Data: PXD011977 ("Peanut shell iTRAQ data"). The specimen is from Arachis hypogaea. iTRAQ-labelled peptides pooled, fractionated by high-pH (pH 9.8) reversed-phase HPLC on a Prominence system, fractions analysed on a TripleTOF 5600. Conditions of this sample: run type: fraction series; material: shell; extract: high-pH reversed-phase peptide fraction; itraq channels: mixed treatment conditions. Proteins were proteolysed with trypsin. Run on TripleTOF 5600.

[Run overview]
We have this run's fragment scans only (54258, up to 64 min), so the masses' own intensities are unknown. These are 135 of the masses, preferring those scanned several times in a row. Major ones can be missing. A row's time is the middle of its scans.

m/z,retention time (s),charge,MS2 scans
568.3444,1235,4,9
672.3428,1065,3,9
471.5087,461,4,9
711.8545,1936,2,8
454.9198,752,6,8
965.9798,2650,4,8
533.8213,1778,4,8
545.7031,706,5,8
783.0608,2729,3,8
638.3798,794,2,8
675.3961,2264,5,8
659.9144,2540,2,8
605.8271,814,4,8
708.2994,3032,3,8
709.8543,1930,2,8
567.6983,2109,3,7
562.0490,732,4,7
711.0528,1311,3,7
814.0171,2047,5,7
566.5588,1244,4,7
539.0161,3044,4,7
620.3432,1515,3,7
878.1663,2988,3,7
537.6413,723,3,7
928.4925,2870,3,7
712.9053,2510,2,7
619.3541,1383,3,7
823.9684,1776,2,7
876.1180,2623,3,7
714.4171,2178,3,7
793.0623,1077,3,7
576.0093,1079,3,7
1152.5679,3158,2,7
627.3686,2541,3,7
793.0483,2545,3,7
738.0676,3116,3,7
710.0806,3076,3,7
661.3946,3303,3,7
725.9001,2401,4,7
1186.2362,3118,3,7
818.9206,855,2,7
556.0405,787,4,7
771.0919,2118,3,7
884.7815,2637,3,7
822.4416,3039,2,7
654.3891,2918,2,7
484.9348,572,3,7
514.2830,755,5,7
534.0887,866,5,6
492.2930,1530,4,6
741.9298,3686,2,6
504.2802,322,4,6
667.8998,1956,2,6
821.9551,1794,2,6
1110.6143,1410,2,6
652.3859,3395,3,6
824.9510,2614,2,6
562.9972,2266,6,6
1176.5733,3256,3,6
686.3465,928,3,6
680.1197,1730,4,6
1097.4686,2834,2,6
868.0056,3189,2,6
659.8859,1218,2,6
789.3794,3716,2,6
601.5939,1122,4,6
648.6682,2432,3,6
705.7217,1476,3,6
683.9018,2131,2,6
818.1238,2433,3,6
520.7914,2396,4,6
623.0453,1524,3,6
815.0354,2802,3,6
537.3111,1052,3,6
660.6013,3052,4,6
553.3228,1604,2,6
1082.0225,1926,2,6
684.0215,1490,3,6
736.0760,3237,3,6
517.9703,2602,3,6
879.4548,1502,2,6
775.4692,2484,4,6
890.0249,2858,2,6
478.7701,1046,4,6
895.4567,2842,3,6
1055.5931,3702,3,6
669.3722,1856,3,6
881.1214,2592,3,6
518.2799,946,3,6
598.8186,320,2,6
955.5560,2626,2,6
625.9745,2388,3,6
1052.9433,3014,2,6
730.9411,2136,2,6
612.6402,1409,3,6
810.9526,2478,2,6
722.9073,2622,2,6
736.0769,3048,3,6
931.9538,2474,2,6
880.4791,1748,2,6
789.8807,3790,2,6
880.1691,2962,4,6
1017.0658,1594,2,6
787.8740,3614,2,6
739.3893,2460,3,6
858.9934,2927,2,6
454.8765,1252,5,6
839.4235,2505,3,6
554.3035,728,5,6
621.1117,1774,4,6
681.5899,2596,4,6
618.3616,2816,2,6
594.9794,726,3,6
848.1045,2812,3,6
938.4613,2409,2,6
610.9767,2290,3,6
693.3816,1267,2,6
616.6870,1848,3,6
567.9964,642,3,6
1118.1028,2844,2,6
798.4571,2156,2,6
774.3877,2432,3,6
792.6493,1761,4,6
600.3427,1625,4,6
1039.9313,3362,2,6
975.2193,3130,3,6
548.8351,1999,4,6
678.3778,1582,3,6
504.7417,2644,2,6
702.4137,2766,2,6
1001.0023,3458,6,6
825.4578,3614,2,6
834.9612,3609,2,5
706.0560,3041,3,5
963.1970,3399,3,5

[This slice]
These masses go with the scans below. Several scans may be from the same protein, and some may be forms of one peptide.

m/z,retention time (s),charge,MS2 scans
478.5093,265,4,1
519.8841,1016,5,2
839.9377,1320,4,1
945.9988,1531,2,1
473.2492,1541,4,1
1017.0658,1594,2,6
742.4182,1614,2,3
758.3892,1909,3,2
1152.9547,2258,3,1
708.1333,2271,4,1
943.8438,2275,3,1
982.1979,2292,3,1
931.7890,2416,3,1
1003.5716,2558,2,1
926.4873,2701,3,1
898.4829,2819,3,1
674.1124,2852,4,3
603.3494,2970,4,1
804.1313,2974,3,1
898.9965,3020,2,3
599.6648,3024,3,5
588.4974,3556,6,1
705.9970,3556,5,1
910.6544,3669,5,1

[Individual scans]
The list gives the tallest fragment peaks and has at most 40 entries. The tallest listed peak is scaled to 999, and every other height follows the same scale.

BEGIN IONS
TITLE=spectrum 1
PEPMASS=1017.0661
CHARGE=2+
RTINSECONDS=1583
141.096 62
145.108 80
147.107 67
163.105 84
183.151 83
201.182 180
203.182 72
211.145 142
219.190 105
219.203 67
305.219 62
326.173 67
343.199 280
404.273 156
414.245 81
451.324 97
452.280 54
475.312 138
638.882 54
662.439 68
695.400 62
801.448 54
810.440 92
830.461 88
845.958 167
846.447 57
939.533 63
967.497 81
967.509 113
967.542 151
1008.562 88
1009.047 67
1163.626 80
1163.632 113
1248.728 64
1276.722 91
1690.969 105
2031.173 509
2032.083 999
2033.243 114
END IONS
Matched peaks:
ion	m/z
y3 +PLN	343.199
b1 +[iTRAQ8plex]-V	404.273
b2 +A	475.312
b5 +PEE	830.461
b6 +H	967.509
b8 +PV	1163.632
b9 +L	1276.722
b10++ +L	695.400
b12++ +TE	810.440
b13++ +A	845.958
y3-NH3	326.173
b12-H2O++	801.448
p-NH3++	1008.562
Interpretation: [iTRAQ8plex]-VAPEEHPVLLTEAPLN
Match confidence: very strong, 99%
From: Actin (Ahy_A10g048551, A0A445B5F8)

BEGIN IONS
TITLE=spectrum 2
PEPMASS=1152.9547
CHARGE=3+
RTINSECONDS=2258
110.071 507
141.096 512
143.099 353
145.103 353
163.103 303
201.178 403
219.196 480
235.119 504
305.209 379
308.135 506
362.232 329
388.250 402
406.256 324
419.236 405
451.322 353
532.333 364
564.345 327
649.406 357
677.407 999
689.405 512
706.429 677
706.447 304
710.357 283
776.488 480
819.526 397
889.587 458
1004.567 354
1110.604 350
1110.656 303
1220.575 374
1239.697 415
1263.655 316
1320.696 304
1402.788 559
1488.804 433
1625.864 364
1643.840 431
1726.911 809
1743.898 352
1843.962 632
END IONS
Matched peaks:
ion	m/z
y6	706.429
y7 +L	819.526
y10 +GYA	1110.656
y11 +E	1239.697
b1 +[iTRAQ8plex]-T	406.256
b4 +TGI	677.407
b5 +V	776.488
b10	1263.655
b11 +G	1320.696
b14 +VSH	1643.840
b16 +TV	1843.962
y6-NH3	689.405
b13-H2O	1488.804
b14-H2O	1625.864
b15-H2O	1726.911
internal PH	235.119
internal ALPH	419.236
imm. H	110.071
cleaved tag	305.209
Interpretation: [iTRAQ8plex]-TTGIVLDSGDGVSHTVPIYEGYALPHAILR at M+1
Match confidence: strong, 90%
From: Actin (Ahy_A10g048551, A0A445B5F8)

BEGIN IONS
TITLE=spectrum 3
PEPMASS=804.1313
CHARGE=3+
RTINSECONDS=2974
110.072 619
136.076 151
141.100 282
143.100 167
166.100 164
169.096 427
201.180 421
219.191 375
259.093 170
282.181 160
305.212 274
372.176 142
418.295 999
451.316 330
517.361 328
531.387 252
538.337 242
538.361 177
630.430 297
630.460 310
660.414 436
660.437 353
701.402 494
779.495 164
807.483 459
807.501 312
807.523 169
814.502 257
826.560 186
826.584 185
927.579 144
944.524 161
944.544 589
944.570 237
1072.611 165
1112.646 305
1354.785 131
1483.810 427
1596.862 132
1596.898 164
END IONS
Matched peaks:
ion	m/z
y1 +K[iTRAQ8plex]	451.316
y2 +S	538.361
y3 +Y	701.402
y4 +L	814.502
y5 +L	927.579
b1 +[iTRAQ8plex]-L	418.295
b2 +I	531.387
b3 +E	660.414
b4 +F	807.483
b5 +H	944.544
b7 +PA	1112.646
b9 +IE	1354.785
b10 +E	1483.810
b11 +L	1596.898
a4	779.495
internal PA-CO	141.100
internal PA	169.096
internal EE	259.093
internal PAI	282.181
internal IEE	372.176
imm. H	110.072
imm. Y	136.076
cleaved tag	305.212
Interpretation: [iTRAQ8plex]-LIEFHPAIEELLYSK[iTRAQ8plex]
Match confidence: very strong, 99%
From: Sucrose synthase (Ahy_B05g075716, A0A444Z1T8)

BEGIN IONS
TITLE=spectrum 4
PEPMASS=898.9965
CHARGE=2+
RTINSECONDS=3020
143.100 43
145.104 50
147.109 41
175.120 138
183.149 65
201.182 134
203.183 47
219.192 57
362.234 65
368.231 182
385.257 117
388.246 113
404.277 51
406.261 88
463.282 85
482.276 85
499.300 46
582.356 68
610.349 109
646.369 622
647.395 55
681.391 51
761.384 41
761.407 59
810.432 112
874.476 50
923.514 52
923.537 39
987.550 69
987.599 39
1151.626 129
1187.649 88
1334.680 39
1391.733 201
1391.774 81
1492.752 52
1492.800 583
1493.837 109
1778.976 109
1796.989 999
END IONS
Matched peaks:
ion	m/z
y1 +R	175.120
y3 +PI	385.257
y4 +N	499.300
y5 +F	646.369
y7 +ID	874.476
y10 +AEL	1187.649
y12 +GF	1391.733
b1 +[iTRAQ8plex]-T	406.261
b2 +G	463.282
b3 +F	610.349
b4 +A	681.391
b5 +E	810.432
b6 +L	923.514
b8 +ID	1151.626
y3-NH3	368.231
y4-NH3	482.276
b11-NH3	1492.752
a3	582.356
p	1796.989
Interpretation: [iTRAQ8plex]-TGFAELIDFNPIR
Match confidence: very strong, 99%
From: Galactokinase (Ahy_A01g001101, A0A445EM30)

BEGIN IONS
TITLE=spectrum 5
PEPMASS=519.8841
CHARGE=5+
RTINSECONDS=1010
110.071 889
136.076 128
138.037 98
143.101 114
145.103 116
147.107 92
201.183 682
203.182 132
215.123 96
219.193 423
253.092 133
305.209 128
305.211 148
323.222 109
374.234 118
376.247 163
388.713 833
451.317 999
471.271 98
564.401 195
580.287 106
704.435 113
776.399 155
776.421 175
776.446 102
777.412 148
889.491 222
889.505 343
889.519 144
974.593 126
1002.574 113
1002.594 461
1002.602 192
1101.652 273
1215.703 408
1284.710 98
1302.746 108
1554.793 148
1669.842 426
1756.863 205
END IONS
Matched peaks:
ion	m/z
y1 +K[iTRAQ8plex]	451.317
y2 +I	564.401
b1 +[iTRAQ8plex]-A	376.247
b4 +RED	776.421
b4++	388.713
b5 +I	889.505
b6 +I	1002.594
b7 +V	1101.652
b8 +N	1215.703
b9 +S	1302.746
b11 +HD	1554.793
b12 +D	1669.842
b13 +S	1756.863
b9-H2O	1284.710
a6	974.593
internal HD	253.092
imm. H	110.071
cleaved tag	305.211
Interpretation: [iTRAQ8plex]-AREDIIVNSHDDSFQIK[iTRAQ8plex]
Match confidence: very strong, 99%
From: Allene oxide synthase (Ahy_A10g046823, A0A445B0S3)

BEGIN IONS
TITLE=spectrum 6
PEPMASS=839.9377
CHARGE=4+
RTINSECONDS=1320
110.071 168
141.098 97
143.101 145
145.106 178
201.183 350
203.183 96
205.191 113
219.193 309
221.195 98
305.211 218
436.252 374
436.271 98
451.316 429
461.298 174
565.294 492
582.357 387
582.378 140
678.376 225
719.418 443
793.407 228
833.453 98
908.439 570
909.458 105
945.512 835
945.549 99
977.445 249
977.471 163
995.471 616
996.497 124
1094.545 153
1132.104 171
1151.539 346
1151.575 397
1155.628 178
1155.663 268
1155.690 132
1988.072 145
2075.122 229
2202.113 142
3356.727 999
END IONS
Matched peaks: no assignments
Interpretation: unknown

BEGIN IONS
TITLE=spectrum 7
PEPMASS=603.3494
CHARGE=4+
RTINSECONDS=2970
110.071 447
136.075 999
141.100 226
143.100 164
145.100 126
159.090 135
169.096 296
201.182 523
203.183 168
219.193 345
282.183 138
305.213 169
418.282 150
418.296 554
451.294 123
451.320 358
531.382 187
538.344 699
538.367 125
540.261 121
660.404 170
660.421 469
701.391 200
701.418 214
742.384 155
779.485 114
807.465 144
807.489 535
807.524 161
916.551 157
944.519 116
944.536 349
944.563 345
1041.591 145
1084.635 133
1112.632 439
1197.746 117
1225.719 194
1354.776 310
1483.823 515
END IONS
Same neutral mass as scan 3, in a different charge state and at about the same time. The peaks in common include that scan's b3, b4, b5, b7, b9, b10, y1 and y3.
Matched peaks:
ion	m/z
y1 +K[iTRAQ8plex]	451.320
y2 +S	538.344
y3 +Y	701.418
b1 +[iTRAQ8plex]-L	418.296
b2 +I	531.382
b3 +E	660.421
b4 +F	807.489
b5 +H	944.563
b6 +P	1041.591
b7 +A	1112.632
b8 +I	1225.719
b9 +E	1354.776
b10 +E	1483.823
a5	916.551
internal PA-CO	141.100
internal PA	169.096
internal PAI	282.183
imm. H	110.071
imm. Y	136.075
cleaved tag	305.213
Interpretation: [iTRAQ8plex]-LIEFHPAIEELLYSK[iTRAQ8plex]
Match confidence: very strong, 99%
From: Sucrose synthase (Ahy_B05g075716, A0A444Z1T8)

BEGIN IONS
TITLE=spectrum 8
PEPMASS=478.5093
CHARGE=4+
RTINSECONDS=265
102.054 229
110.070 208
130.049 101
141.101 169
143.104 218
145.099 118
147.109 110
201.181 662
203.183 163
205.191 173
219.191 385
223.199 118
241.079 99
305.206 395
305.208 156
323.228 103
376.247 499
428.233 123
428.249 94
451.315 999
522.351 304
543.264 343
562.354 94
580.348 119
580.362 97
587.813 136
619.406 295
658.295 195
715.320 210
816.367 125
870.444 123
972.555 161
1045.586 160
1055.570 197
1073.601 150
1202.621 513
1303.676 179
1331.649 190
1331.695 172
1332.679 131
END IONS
Matched peaks:
ion	m/z
y1 +K[iTRAQ8plex]	451.315
y2 +E	580.362
b1 +[iTRAQ8plex]-A	376.247
b6	972.555
b7 +T	1073.601
b8 +E	1202.621
b9 +E	1331.695
y8-H2O	1303.676
b7-H2O	1055.570
a3	562.354
imm. E	102.054
Interpretation: [iTRAQ8plex]-AVDRPETEEEK[iTRAQ8plex]
Match confidence: very strong, 99%
From: Uncharacterized protein (Ahy_A03g010635, A0A445DN07)

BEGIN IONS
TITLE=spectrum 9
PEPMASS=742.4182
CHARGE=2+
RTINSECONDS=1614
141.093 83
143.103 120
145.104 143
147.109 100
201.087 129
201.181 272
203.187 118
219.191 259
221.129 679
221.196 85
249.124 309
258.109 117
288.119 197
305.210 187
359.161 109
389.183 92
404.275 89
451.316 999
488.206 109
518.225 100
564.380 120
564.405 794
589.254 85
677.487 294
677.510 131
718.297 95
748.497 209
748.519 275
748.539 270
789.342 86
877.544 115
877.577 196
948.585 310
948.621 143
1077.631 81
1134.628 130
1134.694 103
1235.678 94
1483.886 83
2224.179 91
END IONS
Matched peaks:
ion	m/z
y1 +K[iTRAQ8plex]	451.316
y2 +L	564.405
y3 +L	677.487
y4 +A	748.519
y5 +E	877.577
y6 +A	948.621
y7 +E	1077.631
b2 +TF	249.124
b4-H2O	389.183
b5-H2O	518.225
b6-H2O	589.254
b7-H2O	718.297
b8-H2O	789.342
a2	221.129
internal EA	201.087
internal GEA	258.109
internal TGE	288.119
Interpretation: TFTGEAEALLK[iTRAQ8plex]
Match confidence: very strong, 99%
From: ATP synthase subunit alpha, chloroplastic (atpA, A0A191UJ70)

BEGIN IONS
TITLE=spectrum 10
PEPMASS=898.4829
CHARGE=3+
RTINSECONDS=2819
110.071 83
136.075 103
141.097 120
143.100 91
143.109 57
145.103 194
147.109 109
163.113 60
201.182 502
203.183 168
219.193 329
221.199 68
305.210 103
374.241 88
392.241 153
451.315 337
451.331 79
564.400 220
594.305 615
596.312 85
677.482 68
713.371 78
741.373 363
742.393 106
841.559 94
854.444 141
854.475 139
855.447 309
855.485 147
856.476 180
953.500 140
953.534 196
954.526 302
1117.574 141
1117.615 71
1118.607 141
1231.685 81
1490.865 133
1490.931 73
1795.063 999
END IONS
Matched peaks:
ion	m/z
imm. H	110.071
imm. Y	136.075
cleaved tag	305.210
Interpretation: [iTRAQ8plex]-VNLIGEHIDYEGYSVLPMAIR
Match confidence: weak, 60%
Also possible: [iTRAQ8plex]-VGAGHYHSLAITSLGHLWAWGR (very weak, 10%)
Different peptides fit this precursor.
From: Galactokinase (Ahy_A01g001101, A0A445EM30), if the peptide is right

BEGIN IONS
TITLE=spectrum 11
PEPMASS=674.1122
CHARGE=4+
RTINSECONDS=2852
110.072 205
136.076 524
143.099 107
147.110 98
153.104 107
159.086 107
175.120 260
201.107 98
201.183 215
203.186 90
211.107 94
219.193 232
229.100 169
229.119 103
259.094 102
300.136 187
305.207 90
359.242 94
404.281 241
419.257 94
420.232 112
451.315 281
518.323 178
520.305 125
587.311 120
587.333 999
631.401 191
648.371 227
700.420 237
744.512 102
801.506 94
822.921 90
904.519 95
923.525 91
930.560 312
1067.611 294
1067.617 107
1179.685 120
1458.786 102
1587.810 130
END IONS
Matched peaks:
ion	m/z
y1 +R	175.120
y3 +AI	359.242
y5 +PM	587.333
y6 +L	700.420
b1 +[iTRAQ8plex]-V	404.281
b2 +N	518.323
b3 +L	631.401
b5 +IG	801.506
b6 +E	930.560
b7 +H	1067.617
b9++ +ID	648.371
b10 +Y	1458.786
b11 +E	1587.810
b12++ +G	822.921
internal PM-CO	201.107
internal PM	229.100
internal ID	229.119
internal PMA	300.136
imm. H	110.072
imm. Y	136.076
Interpretation: [iTRAQ8plex]-VNLIGEHIDYEGYSVLPMAIR
Match confidence: very strong, 99%
From: Galactokinase (Ahy_A01g001101, A0A445EM30)

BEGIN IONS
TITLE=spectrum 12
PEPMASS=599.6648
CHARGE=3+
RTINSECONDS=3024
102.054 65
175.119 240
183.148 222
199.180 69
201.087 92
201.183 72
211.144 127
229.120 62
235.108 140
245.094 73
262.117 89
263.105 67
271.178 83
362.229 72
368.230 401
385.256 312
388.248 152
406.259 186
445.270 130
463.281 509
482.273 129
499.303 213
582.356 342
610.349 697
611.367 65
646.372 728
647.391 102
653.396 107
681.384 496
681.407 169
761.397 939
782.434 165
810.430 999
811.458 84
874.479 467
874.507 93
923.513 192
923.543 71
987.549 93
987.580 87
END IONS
Same neutral mass as scan 4, in a different charge state and at about the same time. The peaks in common include scan 4's b4, b5, b6, y1, y3, y4, y5 and y7.
Matched peaks:
ion	m/z
y1 +R	175.119
y3 +PI	385.256
y4 +N	499.303
y5 +F	646.372
y6 +D	761.397
y7 +I	874.479
y8 +L	987.549
b1 +[iTRAQ8plex]-T	406.259
b2 +G	463.281
b3 +F	610.349
b4 +A	681.384
b5 +E	810.430
b6 +L	923.513
y2-NH3	271.178
y3-NH3	368.230
y4-NH3	482.273
b2-H2O	445.270
a3	582.356
a4	653.396
a5	782.434
internal PI-CO	183.148
internal AE	201.087
internal PI	211.144
internal ID	229.120
internal FN	262.117
imm. E	102.054
Interpretation: [iTRAQ8plex]-TGFAELIDFNPIR
Match confidence: very strong, 99%
From: Galactokinase (Ahy_A01g001101, A0A445EM30)

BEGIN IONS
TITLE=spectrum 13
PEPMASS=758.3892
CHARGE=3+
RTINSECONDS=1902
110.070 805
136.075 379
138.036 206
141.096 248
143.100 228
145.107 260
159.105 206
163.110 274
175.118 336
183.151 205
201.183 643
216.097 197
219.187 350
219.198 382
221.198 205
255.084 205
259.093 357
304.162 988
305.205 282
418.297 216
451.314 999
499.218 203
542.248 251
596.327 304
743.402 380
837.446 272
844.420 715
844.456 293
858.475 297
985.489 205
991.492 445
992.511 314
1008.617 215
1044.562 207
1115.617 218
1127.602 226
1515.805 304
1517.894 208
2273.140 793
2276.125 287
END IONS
Matched peaks:
ion	m/z
y1 +R	175.118
y2 +E	304.162
y8	844.420
y9 +F	991.492
b3 +[iTRAQ8plex]-GYA	596.327
b4 +F	743.402
b7 +LST	1044.562
b16++	985.489
y4-NH3	499.218
b8-H2O	1127.602
p	2273.140
imm. H	110.070
imm. Y	136.075
Interpretation: [iTRAQ8plex]-GYAFLSTTHFGGLTPDER
Match confidence: strong, 90%
From: a variant or close relative of Bacterial surface antigen (D15) domain-containing protein (Ahy_B07g088044, A0A444YDJ2)

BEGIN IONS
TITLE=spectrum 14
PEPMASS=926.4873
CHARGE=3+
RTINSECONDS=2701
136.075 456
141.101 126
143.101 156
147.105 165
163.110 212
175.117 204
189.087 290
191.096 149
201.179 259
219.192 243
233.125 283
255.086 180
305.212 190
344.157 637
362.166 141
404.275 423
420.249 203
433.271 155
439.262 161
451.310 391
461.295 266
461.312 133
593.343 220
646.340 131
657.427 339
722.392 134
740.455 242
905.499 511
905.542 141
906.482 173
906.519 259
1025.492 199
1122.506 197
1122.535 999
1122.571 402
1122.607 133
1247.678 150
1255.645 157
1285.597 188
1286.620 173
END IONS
Matched peaks:
ion	m/z
y1 +R	175.117
y5	593.343
y6 +E	722.392
y9 +SSE	1025.492
y10 +P	1122.535
y11 +Y	1285.597
b1 +[iTRAQ8plex]-V	404.275
b2 +G	461.295
b4 +PV	657.427
b6 +TM[Oxidation]	905.499
b5-H2O	740.455
internal PYT-H2O	344.157
internal PYT	362.166
imm. Y	136.075
cleaved tag	305.212
Interpretation: [iTRAQ8plex]-VGPVTM[Oxidation]PYTLLYPSSEEGLTFR
Match confidence: strong, 90%
From: Lipoxygenase (Ahy_A09g046047, A0A445BNU6)

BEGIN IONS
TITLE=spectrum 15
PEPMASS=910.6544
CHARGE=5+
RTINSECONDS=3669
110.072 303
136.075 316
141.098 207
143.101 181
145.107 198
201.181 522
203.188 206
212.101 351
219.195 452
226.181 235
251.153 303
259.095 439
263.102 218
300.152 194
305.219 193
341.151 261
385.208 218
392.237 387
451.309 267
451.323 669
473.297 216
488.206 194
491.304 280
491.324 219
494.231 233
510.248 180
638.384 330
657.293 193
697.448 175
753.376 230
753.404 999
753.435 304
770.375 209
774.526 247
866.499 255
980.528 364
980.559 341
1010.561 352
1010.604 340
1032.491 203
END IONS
Matched peaks:
ion	m/z
y1 +K[iTRAQ8plex]	451.323
y3 +VF	697.448
y6 +PTD	1010.561
b1 +[iTRAQ8plex]-S	392.237
b2 +V	491.304
b3 +F	638.384
b4 +D	753.404
b5 +I	866.499
b6 +N	980.528
b2-H2O	473.297
imm. H	110.072
imm. Y	136.075
Interpretation: [iTRAQ8plex]-SVFDINFTPNEFDSFDDVFDLYEGGIHLPTDVFK[iTRAQ8plex] at M+1
Match confidence: weak, 50%
Also possible: [iTRAQ8plex]-SVFDINFTPN[Deamidated]EFDSFDDVFDLYEGGIHLPTDVFK[iTRAQ8plex] (very weak, 5%)
Deamidation and a 13C precursor both add about 1 Da.
From: Lipoxygenase (Ahy_A09g046047, A0A445BNU6), if the peptide is right

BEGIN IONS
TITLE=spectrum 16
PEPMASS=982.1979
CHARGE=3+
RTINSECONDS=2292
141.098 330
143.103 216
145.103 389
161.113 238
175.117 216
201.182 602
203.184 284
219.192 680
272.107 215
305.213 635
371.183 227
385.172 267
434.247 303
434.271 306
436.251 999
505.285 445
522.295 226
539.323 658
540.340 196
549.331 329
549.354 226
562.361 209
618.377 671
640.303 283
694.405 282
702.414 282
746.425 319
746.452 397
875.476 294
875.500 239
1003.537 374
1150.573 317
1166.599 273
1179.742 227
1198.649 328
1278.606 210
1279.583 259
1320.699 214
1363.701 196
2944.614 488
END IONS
Matched peaks:
ion	m/z
y3 +EK[iTRAQ8plex]N	694.405
b2 +[iTRAQ8plex]-EA	505.285
b3 +I	618.377
b4 +Q	746.425
b5 +E	875.476
b6 +Q	1003.537
b7 +M[Oxidation]	1150.573
cleaved tag	305.213
Interpretation: [iTRAQ8plex]-EAIQEQM[Oxidation]EIFLLQEQVEK[iTRAQ8plex]N at M+1
Match confidence: strong, 85%
From: ATP synthase subunit alpha, chloroplastic (atpA, A0A191UJ70)

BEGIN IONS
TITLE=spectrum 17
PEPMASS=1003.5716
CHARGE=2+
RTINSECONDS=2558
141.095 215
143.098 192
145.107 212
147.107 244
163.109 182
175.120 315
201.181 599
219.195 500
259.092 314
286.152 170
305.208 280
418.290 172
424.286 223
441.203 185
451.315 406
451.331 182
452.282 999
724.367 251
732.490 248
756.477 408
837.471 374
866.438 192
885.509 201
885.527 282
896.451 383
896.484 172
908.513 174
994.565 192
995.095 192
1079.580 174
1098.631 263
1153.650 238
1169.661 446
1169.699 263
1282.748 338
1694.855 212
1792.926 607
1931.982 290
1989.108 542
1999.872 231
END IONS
Matched peaks:
ion	m/z
y1 +R	175.120
y6	756.477
y7 +E	885.509
y9 +NV	1098.631
y10 +A	1169.661
y11 +L	1282.748
b1 +[iTRAQ8plex]-F	452.282
b5	837.471
b6 +A	908.513
y2-NH3	286.152
a1	424.286
p-H2O++	994.565
Interpretation: [iTRAQ8plex]-FGTNLANVELQLVQR
Match confidence: very strong, 99%
From: Lipoxygenase (Ahy_A09g046047, A0A445BNU6)

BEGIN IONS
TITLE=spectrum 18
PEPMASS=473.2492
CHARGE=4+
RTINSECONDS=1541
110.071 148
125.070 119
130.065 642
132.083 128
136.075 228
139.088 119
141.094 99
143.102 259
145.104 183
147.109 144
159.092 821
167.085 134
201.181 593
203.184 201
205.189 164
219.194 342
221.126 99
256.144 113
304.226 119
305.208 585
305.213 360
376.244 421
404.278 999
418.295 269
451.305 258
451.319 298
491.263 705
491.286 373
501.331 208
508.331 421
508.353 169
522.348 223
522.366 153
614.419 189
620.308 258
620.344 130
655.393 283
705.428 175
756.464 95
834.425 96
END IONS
Matched peaks:
ion	m/z
y1 +K[iTRAQ8plex]	451.319
y2 +G	508.331
y4 +TF	756.464
b1 +[iTRAQ8plex]-A	376.244
b2 +D	491.286
b3 +E	620.308
b5 +VD	834.425
imm. W	159.092
cleaved tag	305.213
Interpretation: [iTRAQ8plex]-ADEVDNWTFGK[iTRAQ8plex]
Match confidence: very strong, 99%
From: Uncharacterized protein (Ahy_A03g010635, A0A445DN07)

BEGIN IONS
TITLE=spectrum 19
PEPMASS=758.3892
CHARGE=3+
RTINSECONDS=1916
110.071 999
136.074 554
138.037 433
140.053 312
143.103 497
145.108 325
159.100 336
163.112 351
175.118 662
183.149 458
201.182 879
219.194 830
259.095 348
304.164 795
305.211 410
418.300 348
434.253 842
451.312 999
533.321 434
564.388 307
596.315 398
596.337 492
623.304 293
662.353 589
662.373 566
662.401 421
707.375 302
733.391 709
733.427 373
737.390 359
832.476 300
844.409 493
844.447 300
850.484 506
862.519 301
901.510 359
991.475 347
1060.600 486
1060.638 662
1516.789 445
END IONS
The same precursor as scan 13 and at about the same time. Recurring here: scan 13's b3, y1, y2, y8 and y9.
Matched peaks:
ion	m/z
y1 +R	175.118
y2 +E	304.164
y8	844.409
y9 +F	991.475
b3 +[iTRAQ8plex]-GYA	596.337
imm. H	110.071
imm. Y	136.074
cleaved tag	305.211
Interpretation: [iTRAQ8plex]-GYAFLSTTHFGGLTPDER
Match confidence: moderate, 80%
From: a variant or close relative of Bacterial surface antigen (D15) domain-containing protein (Ahy_B07g088044, A0A444YDJ2), if the peptide is right

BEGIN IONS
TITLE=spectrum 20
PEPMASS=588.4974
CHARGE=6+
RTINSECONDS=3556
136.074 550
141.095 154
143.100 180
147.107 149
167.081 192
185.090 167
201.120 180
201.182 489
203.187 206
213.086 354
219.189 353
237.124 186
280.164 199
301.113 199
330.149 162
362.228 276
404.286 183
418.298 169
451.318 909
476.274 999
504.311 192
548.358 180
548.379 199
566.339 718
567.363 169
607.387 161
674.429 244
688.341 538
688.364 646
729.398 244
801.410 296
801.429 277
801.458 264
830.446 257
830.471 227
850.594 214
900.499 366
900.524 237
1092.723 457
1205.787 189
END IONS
Matched peaks:
ion	m/z
y1 +K[iTRAQ8plex]	451.318
y2 +D	566.339
b1 +[iTRAQ8plex]-L	418.298
b2 +K[iTRAQ8plex]	850.594
b4 +LE	1092.723
b5 +L	1205.787
Interpretation: [iTRAQ8plex]-LK[iTRAQ8plex]LELAQFSELEAFAQFASDLDK[iTRAQ8plex]
Match confidence: strong, 90%
From: ATP synthase subunit alpha, chloroplastic (atpA, A0A191UJ70)

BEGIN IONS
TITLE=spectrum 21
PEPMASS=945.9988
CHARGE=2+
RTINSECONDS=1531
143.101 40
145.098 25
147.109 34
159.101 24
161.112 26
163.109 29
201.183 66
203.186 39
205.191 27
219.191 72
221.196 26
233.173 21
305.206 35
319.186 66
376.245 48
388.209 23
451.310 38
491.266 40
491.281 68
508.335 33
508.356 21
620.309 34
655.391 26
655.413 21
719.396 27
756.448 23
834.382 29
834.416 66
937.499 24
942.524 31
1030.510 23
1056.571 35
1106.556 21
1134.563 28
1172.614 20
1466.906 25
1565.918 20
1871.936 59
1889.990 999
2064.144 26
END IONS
Matched peaks:
ion	m/z
y1 +K[iTRAQ8plex]	451.310
y2 +G	508.335
y3 +F	655.413
y4 +T	756.448
y5 +W	942.524
y6 +N	1056.571
b1 +[iTRAQ8plex]-A	376.245
b2 +D	491.281
b3 +E	620.309
b4 +V	719.396
b5 +D	834.416
Interpretation: [iTRAQ8plex]-ADEVDNWTFGK[iTRAQ8plex] at M+1
Match confidence: very strong, 99%
From: Uncharacterized protein (Ahy_A03g010635, A0A445DN07)

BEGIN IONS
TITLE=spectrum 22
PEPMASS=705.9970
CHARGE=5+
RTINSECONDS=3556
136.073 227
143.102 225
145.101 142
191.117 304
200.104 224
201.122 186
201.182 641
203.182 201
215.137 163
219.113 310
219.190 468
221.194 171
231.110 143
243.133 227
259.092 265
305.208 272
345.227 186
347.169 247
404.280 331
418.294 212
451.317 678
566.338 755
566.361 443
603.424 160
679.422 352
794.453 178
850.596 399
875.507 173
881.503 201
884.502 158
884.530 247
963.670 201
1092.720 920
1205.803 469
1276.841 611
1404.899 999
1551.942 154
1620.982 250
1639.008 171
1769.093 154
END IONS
The same neutral mass as scan 20, in a different charge state and at about the same time. Shared peaks include scan 20's b1, b2, b4, b5, y1 and y2.
Matched peaks:
ion	m/z
y1 +K[iTRAQ8plex]	451.317
y2 +D	566.338
y3 +L	679.422
y4 +D	794.453
b1 +[iTRAQ8plex]-L	418.294
b2 +K[iTRAQ8plex]	850.596
b3 +L	963.670
b4 +E	1092.720
b5 +L	1205.803
b6 +A	1276.841
b7 +Q	1404.899
b8 +F	1551.942
b9 +S	1639.008
b10++ +E	884.530
b9-H2O	1620.982
b10-H2O++	875.507
internal AF-CO	191.117
internal AQ	200.104
internal LE-CO	215.137
internal AF	219.113
internal LE	243.133
internal AQF	347.169
Interpretation: [iTRAQ8plex]-LK[iTRAQ8plex]LELAQFSELEAFAQFASDLDK[iTRAQ8plex]
Match confidence: very strong, 99%
From: ATP synthase subunit alpha, chloroplastic (atpA, A0A191UJ70)

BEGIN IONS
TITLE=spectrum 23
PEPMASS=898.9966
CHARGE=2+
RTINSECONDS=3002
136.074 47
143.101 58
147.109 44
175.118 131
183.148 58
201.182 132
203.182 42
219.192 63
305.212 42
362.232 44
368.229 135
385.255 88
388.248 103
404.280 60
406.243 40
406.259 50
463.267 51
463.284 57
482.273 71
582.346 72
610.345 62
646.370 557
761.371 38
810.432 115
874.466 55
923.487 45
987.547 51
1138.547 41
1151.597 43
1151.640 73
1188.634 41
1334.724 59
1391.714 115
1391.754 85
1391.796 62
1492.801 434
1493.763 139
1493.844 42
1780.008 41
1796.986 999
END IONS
The same precursor as scan 4 and at about the same time. Shared peaks include scan 4's b3, b5, b8, y1, y3, y5, y7 and y12.
Matched peaks:
ion	m/z
y1 +R	175.118
y3 +PI	385.255
y5 +FN	646.370
y7 +ID	874.466
y8 +L	987.547
y11 +FAE	1334.724
y12 +G	1391.714
b1 +[iTRAQ8plex]-T	406.259
b2 +G	463.284
b3 +F	610.345
b5 +AE	810.432
b8 +LID	1151.640
y3-NH3	368.229
y4-NH3	482.273
a3	582.346
p	1796.986
cleaved tag	305.212
Interpretation: [iTRAQ8plex]-TGFAELIDFNPIR
Match confidence: very strong, 99%
From: Galactokinase (Ahy_A01g001101, A0A445EM30)

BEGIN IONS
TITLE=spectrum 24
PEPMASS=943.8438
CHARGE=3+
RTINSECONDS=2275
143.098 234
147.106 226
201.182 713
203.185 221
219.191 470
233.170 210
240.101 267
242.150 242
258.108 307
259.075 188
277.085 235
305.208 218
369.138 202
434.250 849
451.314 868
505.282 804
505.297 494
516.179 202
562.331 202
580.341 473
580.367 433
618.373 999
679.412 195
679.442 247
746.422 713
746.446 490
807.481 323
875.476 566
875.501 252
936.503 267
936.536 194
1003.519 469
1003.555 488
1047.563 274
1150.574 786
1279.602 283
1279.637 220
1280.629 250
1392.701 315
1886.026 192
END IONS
Matched peaks:
ion	m/z
y1 +K[iTRAQ8plex]	451.314
y2 +E	580.367
y3 +V	679.442
y4 +Q	807.481
y5 +E	936.536
b1 +[iTRAQ8plex]-E	434.250
b2 +A	505.297
b3 +I	618.373
b4 +Q	746.446
b5 +E	875.476
b6 +Q	1003.519
b7 +M[Oxidation]	1150.574
b8 +E	1279.602
b9 +I	1392.701
y6-NH3	1047.563
y7-H2O++	580.341
internal IQ	242.150
internal QE	258.108
internal M[Oxidation]E-H2O	259.075
internal M[Oxidation]E	277.085
Interpretation: [iTRAQ8plex]-EAIQEQM[Oxidation]EIFLLQEQVEK[iTRAQ8plex]
Match confidence: very strong, 99%
From: ATP synthase subunit alpha, chloroplastic (atpA, A0A191UJ70)

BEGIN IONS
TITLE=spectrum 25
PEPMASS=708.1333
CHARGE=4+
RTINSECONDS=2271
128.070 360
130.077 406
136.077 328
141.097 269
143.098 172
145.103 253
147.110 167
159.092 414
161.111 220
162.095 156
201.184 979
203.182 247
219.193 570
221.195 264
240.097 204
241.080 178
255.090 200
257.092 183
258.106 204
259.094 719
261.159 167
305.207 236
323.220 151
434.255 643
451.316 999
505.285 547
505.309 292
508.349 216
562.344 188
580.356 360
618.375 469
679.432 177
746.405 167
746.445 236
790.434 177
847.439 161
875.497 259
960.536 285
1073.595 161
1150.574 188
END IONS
Same neutral mass as scan 24, at another charge and at about the same time. Shared peaks include scan 24's b1, b2, b3, b4, b7, y1, y2 and y3.
Matched peaks:
ion	m/z
y1 +K[iTRAQ8plex]	451.316
y2 +E	580.356
y3 +V	679.432
b1 +[iTRAQ8plex]-E	434.255
b2 +A	505.285
b3 +I	618.375
b4 +Q	746.445
b7 +EQM[Oxidation]	1150.574
y2-H2O	562.344
Interpretation: [iTRAQ8plex]-EAIQEQM[Oxidation]EIFLLQEQVEK[iTRAQ8plex]
Match confidence: strong, 90%
From: ATP synthase subunit alpha, chloroplastic (atpA, A0A191UJ70)

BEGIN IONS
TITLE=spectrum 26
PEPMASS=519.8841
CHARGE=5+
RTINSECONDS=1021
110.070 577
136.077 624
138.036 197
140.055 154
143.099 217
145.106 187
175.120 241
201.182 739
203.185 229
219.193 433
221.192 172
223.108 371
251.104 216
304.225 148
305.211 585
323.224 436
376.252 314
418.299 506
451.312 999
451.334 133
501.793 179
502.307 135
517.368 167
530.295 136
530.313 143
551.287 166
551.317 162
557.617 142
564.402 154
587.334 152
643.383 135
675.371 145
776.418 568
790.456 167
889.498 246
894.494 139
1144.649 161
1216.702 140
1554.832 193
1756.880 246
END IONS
Same precursor as scan 5 and at about the same time. The peaks in common include that scan's b1, b4, b5, b13, y1 and y2.
Matched peaks:
ion	m/z
y1 +K[iTRAQ8plex]	451.312
y2 +I	564.402
b1 +[iTRAQ8plex]-A	376.252
b4 +RED	776.418
b5 +I	889.498
b6++ +I	501.793
b11	1554.832
b13 +DS	1756.880
b3-H2O	643.383
imm. H	110.070
cleaved tag	305.211
Interpretation: [iTRAQ8plex]-AREDIIVNSHDDSFQIK[iTRAQ8plex]
Match confidence: very strong, 99%
From: Allene oxide synthase (Ahy_A10g046823, A0A445B0S3)

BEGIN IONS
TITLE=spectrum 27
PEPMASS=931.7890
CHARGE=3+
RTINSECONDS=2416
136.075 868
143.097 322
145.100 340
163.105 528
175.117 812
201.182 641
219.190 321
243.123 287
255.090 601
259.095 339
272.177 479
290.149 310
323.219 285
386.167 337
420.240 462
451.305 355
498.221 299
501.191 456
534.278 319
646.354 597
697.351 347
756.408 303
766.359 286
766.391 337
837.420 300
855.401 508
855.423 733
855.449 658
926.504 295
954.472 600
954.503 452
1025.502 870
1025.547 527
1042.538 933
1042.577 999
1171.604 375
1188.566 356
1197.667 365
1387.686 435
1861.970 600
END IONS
Matched peaks:
ion	m/z
y1 +R	175.117
y2 +D	290.149
y6	646.354
y10	1042.538
y11 +E	1171.604
y13 +SE	1387.686
b1 +[iTRAQ8plex]-D	420.240
b2 +N	534.278
b3 +Y	697.351
b5 +SA	855.423
b6 +V	954.472
b7 +A	1025.502
b8 +Y	1188.566
y10-NH3	1025.547
b4-H2O	766.359
b5-H2O	837.420
internal EE	259.095
imm. Y	136.075
Interpretation: [iTRAQ8plex]-DNYSAVAYFASEEPVAEGSLVDR
Match confidence: very strong, 99%
From: Protein ENHANCED DISEASE RESISTANCE 2 C-terminal domain-containing protein (Ahy_A08g039043, A0A445BV30)

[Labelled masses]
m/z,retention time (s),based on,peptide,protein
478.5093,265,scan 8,[iTRAQ8plex]-AVDRPETEEEK[iTRAQ8plex],Uncharacterized protein (A0A445DN07)
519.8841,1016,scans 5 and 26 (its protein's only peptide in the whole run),[iTRAQ8plex]-AREDIIVNSHDDSFQIK[iTRAQ8plex],Allene oxide synthase (A0A445B0S3) (rests on one peptide)
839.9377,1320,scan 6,unknown,-
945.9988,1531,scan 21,[iTRAQ8plex]-ADEVDNWTFGK[iTRAQ8plex] at M+1,Uncharacterized protein (A0A445DN07)
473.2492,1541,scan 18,[iTRAQ8plex]-ADEVDNWTFGK[iTRAQ8plex],Uncharacterized protein (A0A445DN07)
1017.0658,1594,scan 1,[iTRAQ8plex]-VAPEEHPVLLTEAPLN,Actin (A0A445B5F8)
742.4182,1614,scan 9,TFTGEAEALLK[iTRAQ8plex],atpA
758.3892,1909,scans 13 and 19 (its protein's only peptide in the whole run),[iTRAQ8plex]-GYAFLSTTHFGGLTPDER,a variant or close relative of Bacterial surface antigen (D15) domain-containing protein (A0A444YDJ2) (rests on one peptide)
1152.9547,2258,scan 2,[iTRAQ8plex]-TTGIVLDSGDGVSHTVPIYEGYALPHAILR at M+1,Actin (A0A445B5F8)
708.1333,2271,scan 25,[iTRAQ8plex]-EAIQEQM[Oxidation]EIFLLQEQVEK[iTRAQ8plex],atpA
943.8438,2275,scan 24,[iTRAQ8plex]-EAIQEQM[Oxidation]EIFLLQEQVEK[iTRAQ8plex],atpA
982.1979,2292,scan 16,[iTRAQ8plex]-EAIQEQM[Oxidation]EIFLLQEQVEK[iTRAQ8plex]N at M+1,atpA
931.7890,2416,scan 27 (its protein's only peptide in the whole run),[iTRAQ8plex]-DNYSAVAYFASEEPVAEGSLVDR,Protein ENHANCED DISEASE RESISTANCE 2 C-terminal domain-containing protein (A0A445BV30) (rests on one peptide)
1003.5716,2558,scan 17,[iTRAQ8plex]-FGTNLANVELQLVQR,Lipoxygenase (A0A445BNU6)
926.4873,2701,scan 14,[iTRAQ8plex]-VGPVTM[Oxidation]PYTLLYPSSEEGLTFR,Lipoxygenase (A0A445BNU6)
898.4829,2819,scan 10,[iTRAQ8plex]-VNLIGEHIDYEGYSVLPMAIR (uncertain),"Galactokinase (A0A445EM30), if the peptide is right"
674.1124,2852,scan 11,[iTRAQ8plex]-VNLIGEHIDYEGYSVLPMAIR,Galactokinase (A0A445EM30)
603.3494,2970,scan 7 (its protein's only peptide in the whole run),[iTRAQ8plex]-LIEFHPAIEELLYSK[iTRAQ8plex],Sucrose synthase (A0A444Z1T8) (rests on one peptide)
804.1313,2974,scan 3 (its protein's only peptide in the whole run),[iTRAQ8plex]-LIEFHPAIEELLYSK[iTRAQ8plex],Sucrose synthase (A0A444Z1T8) (rests on one peptide)
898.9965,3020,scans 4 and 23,[iTRAQ8plex]-TGFAELIDFNPIR,Galactokinase (A0A445EM30)
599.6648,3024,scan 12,[iTRAQ8plex]-TGFAELIDFNPIR,Galactokinase (A0A445EM30)
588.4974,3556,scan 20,[iTRAQ8plex]-LK[iTRAQ8plex]LELAQFSELEAFAQFASDLDK[iTRAQ8plex],atpA
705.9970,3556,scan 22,[iTRAQ8plex]-LK[iTRAQ8plex]LELAQFSELEAFAQFASDLDK[iTRAQ8plex],atpA
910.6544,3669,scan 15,[iTRAQ8plex]-SVFDINFTPNEFDSFDDVFDLYEGGIHLPTDVFK[iTRAQ8plex] at M+1 (uncertain),"Lipoxygenase (A0A445BNU6), if the peptide is right"

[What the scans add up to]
- Scans 1 and 2: 2 peptides of Actin (Ahy_A10g048551, A0A445B5F8). These scans cover residues 98-113 and 150-179 of its 783 residues.
- Scans 4, 11, 12 and 23: 2 peptides of Galactokinase (Ahy_A01g001101, A0A445EM30). These scans cover residues 57-77 and 220-232 of its 497 residues. Scan 10 may belong here too.
- Scans 8, 18 and 21: 2 peptides of Uncharacterized protein (Ahy_A03g010635, A0A445DN07). These scans cover residues 208-218 and 388-398 of its 559 residues.
- Scans 9, 16, 20, 22, 24 and 25: 4 peptides of ATP synthase subunit alpha, chloroplastic (atpA, A0A191UJ70). These scans cover residues 383-405 and 481-510 of its 510 residues.
- Scans 14 and 17: 2 peptides of Lipoxygenase (Ahy_A09g046047, A0A445BNU6). These scans cover residues 802-816 and 826-847 of its 855 residues. Scan 15 may belong here too.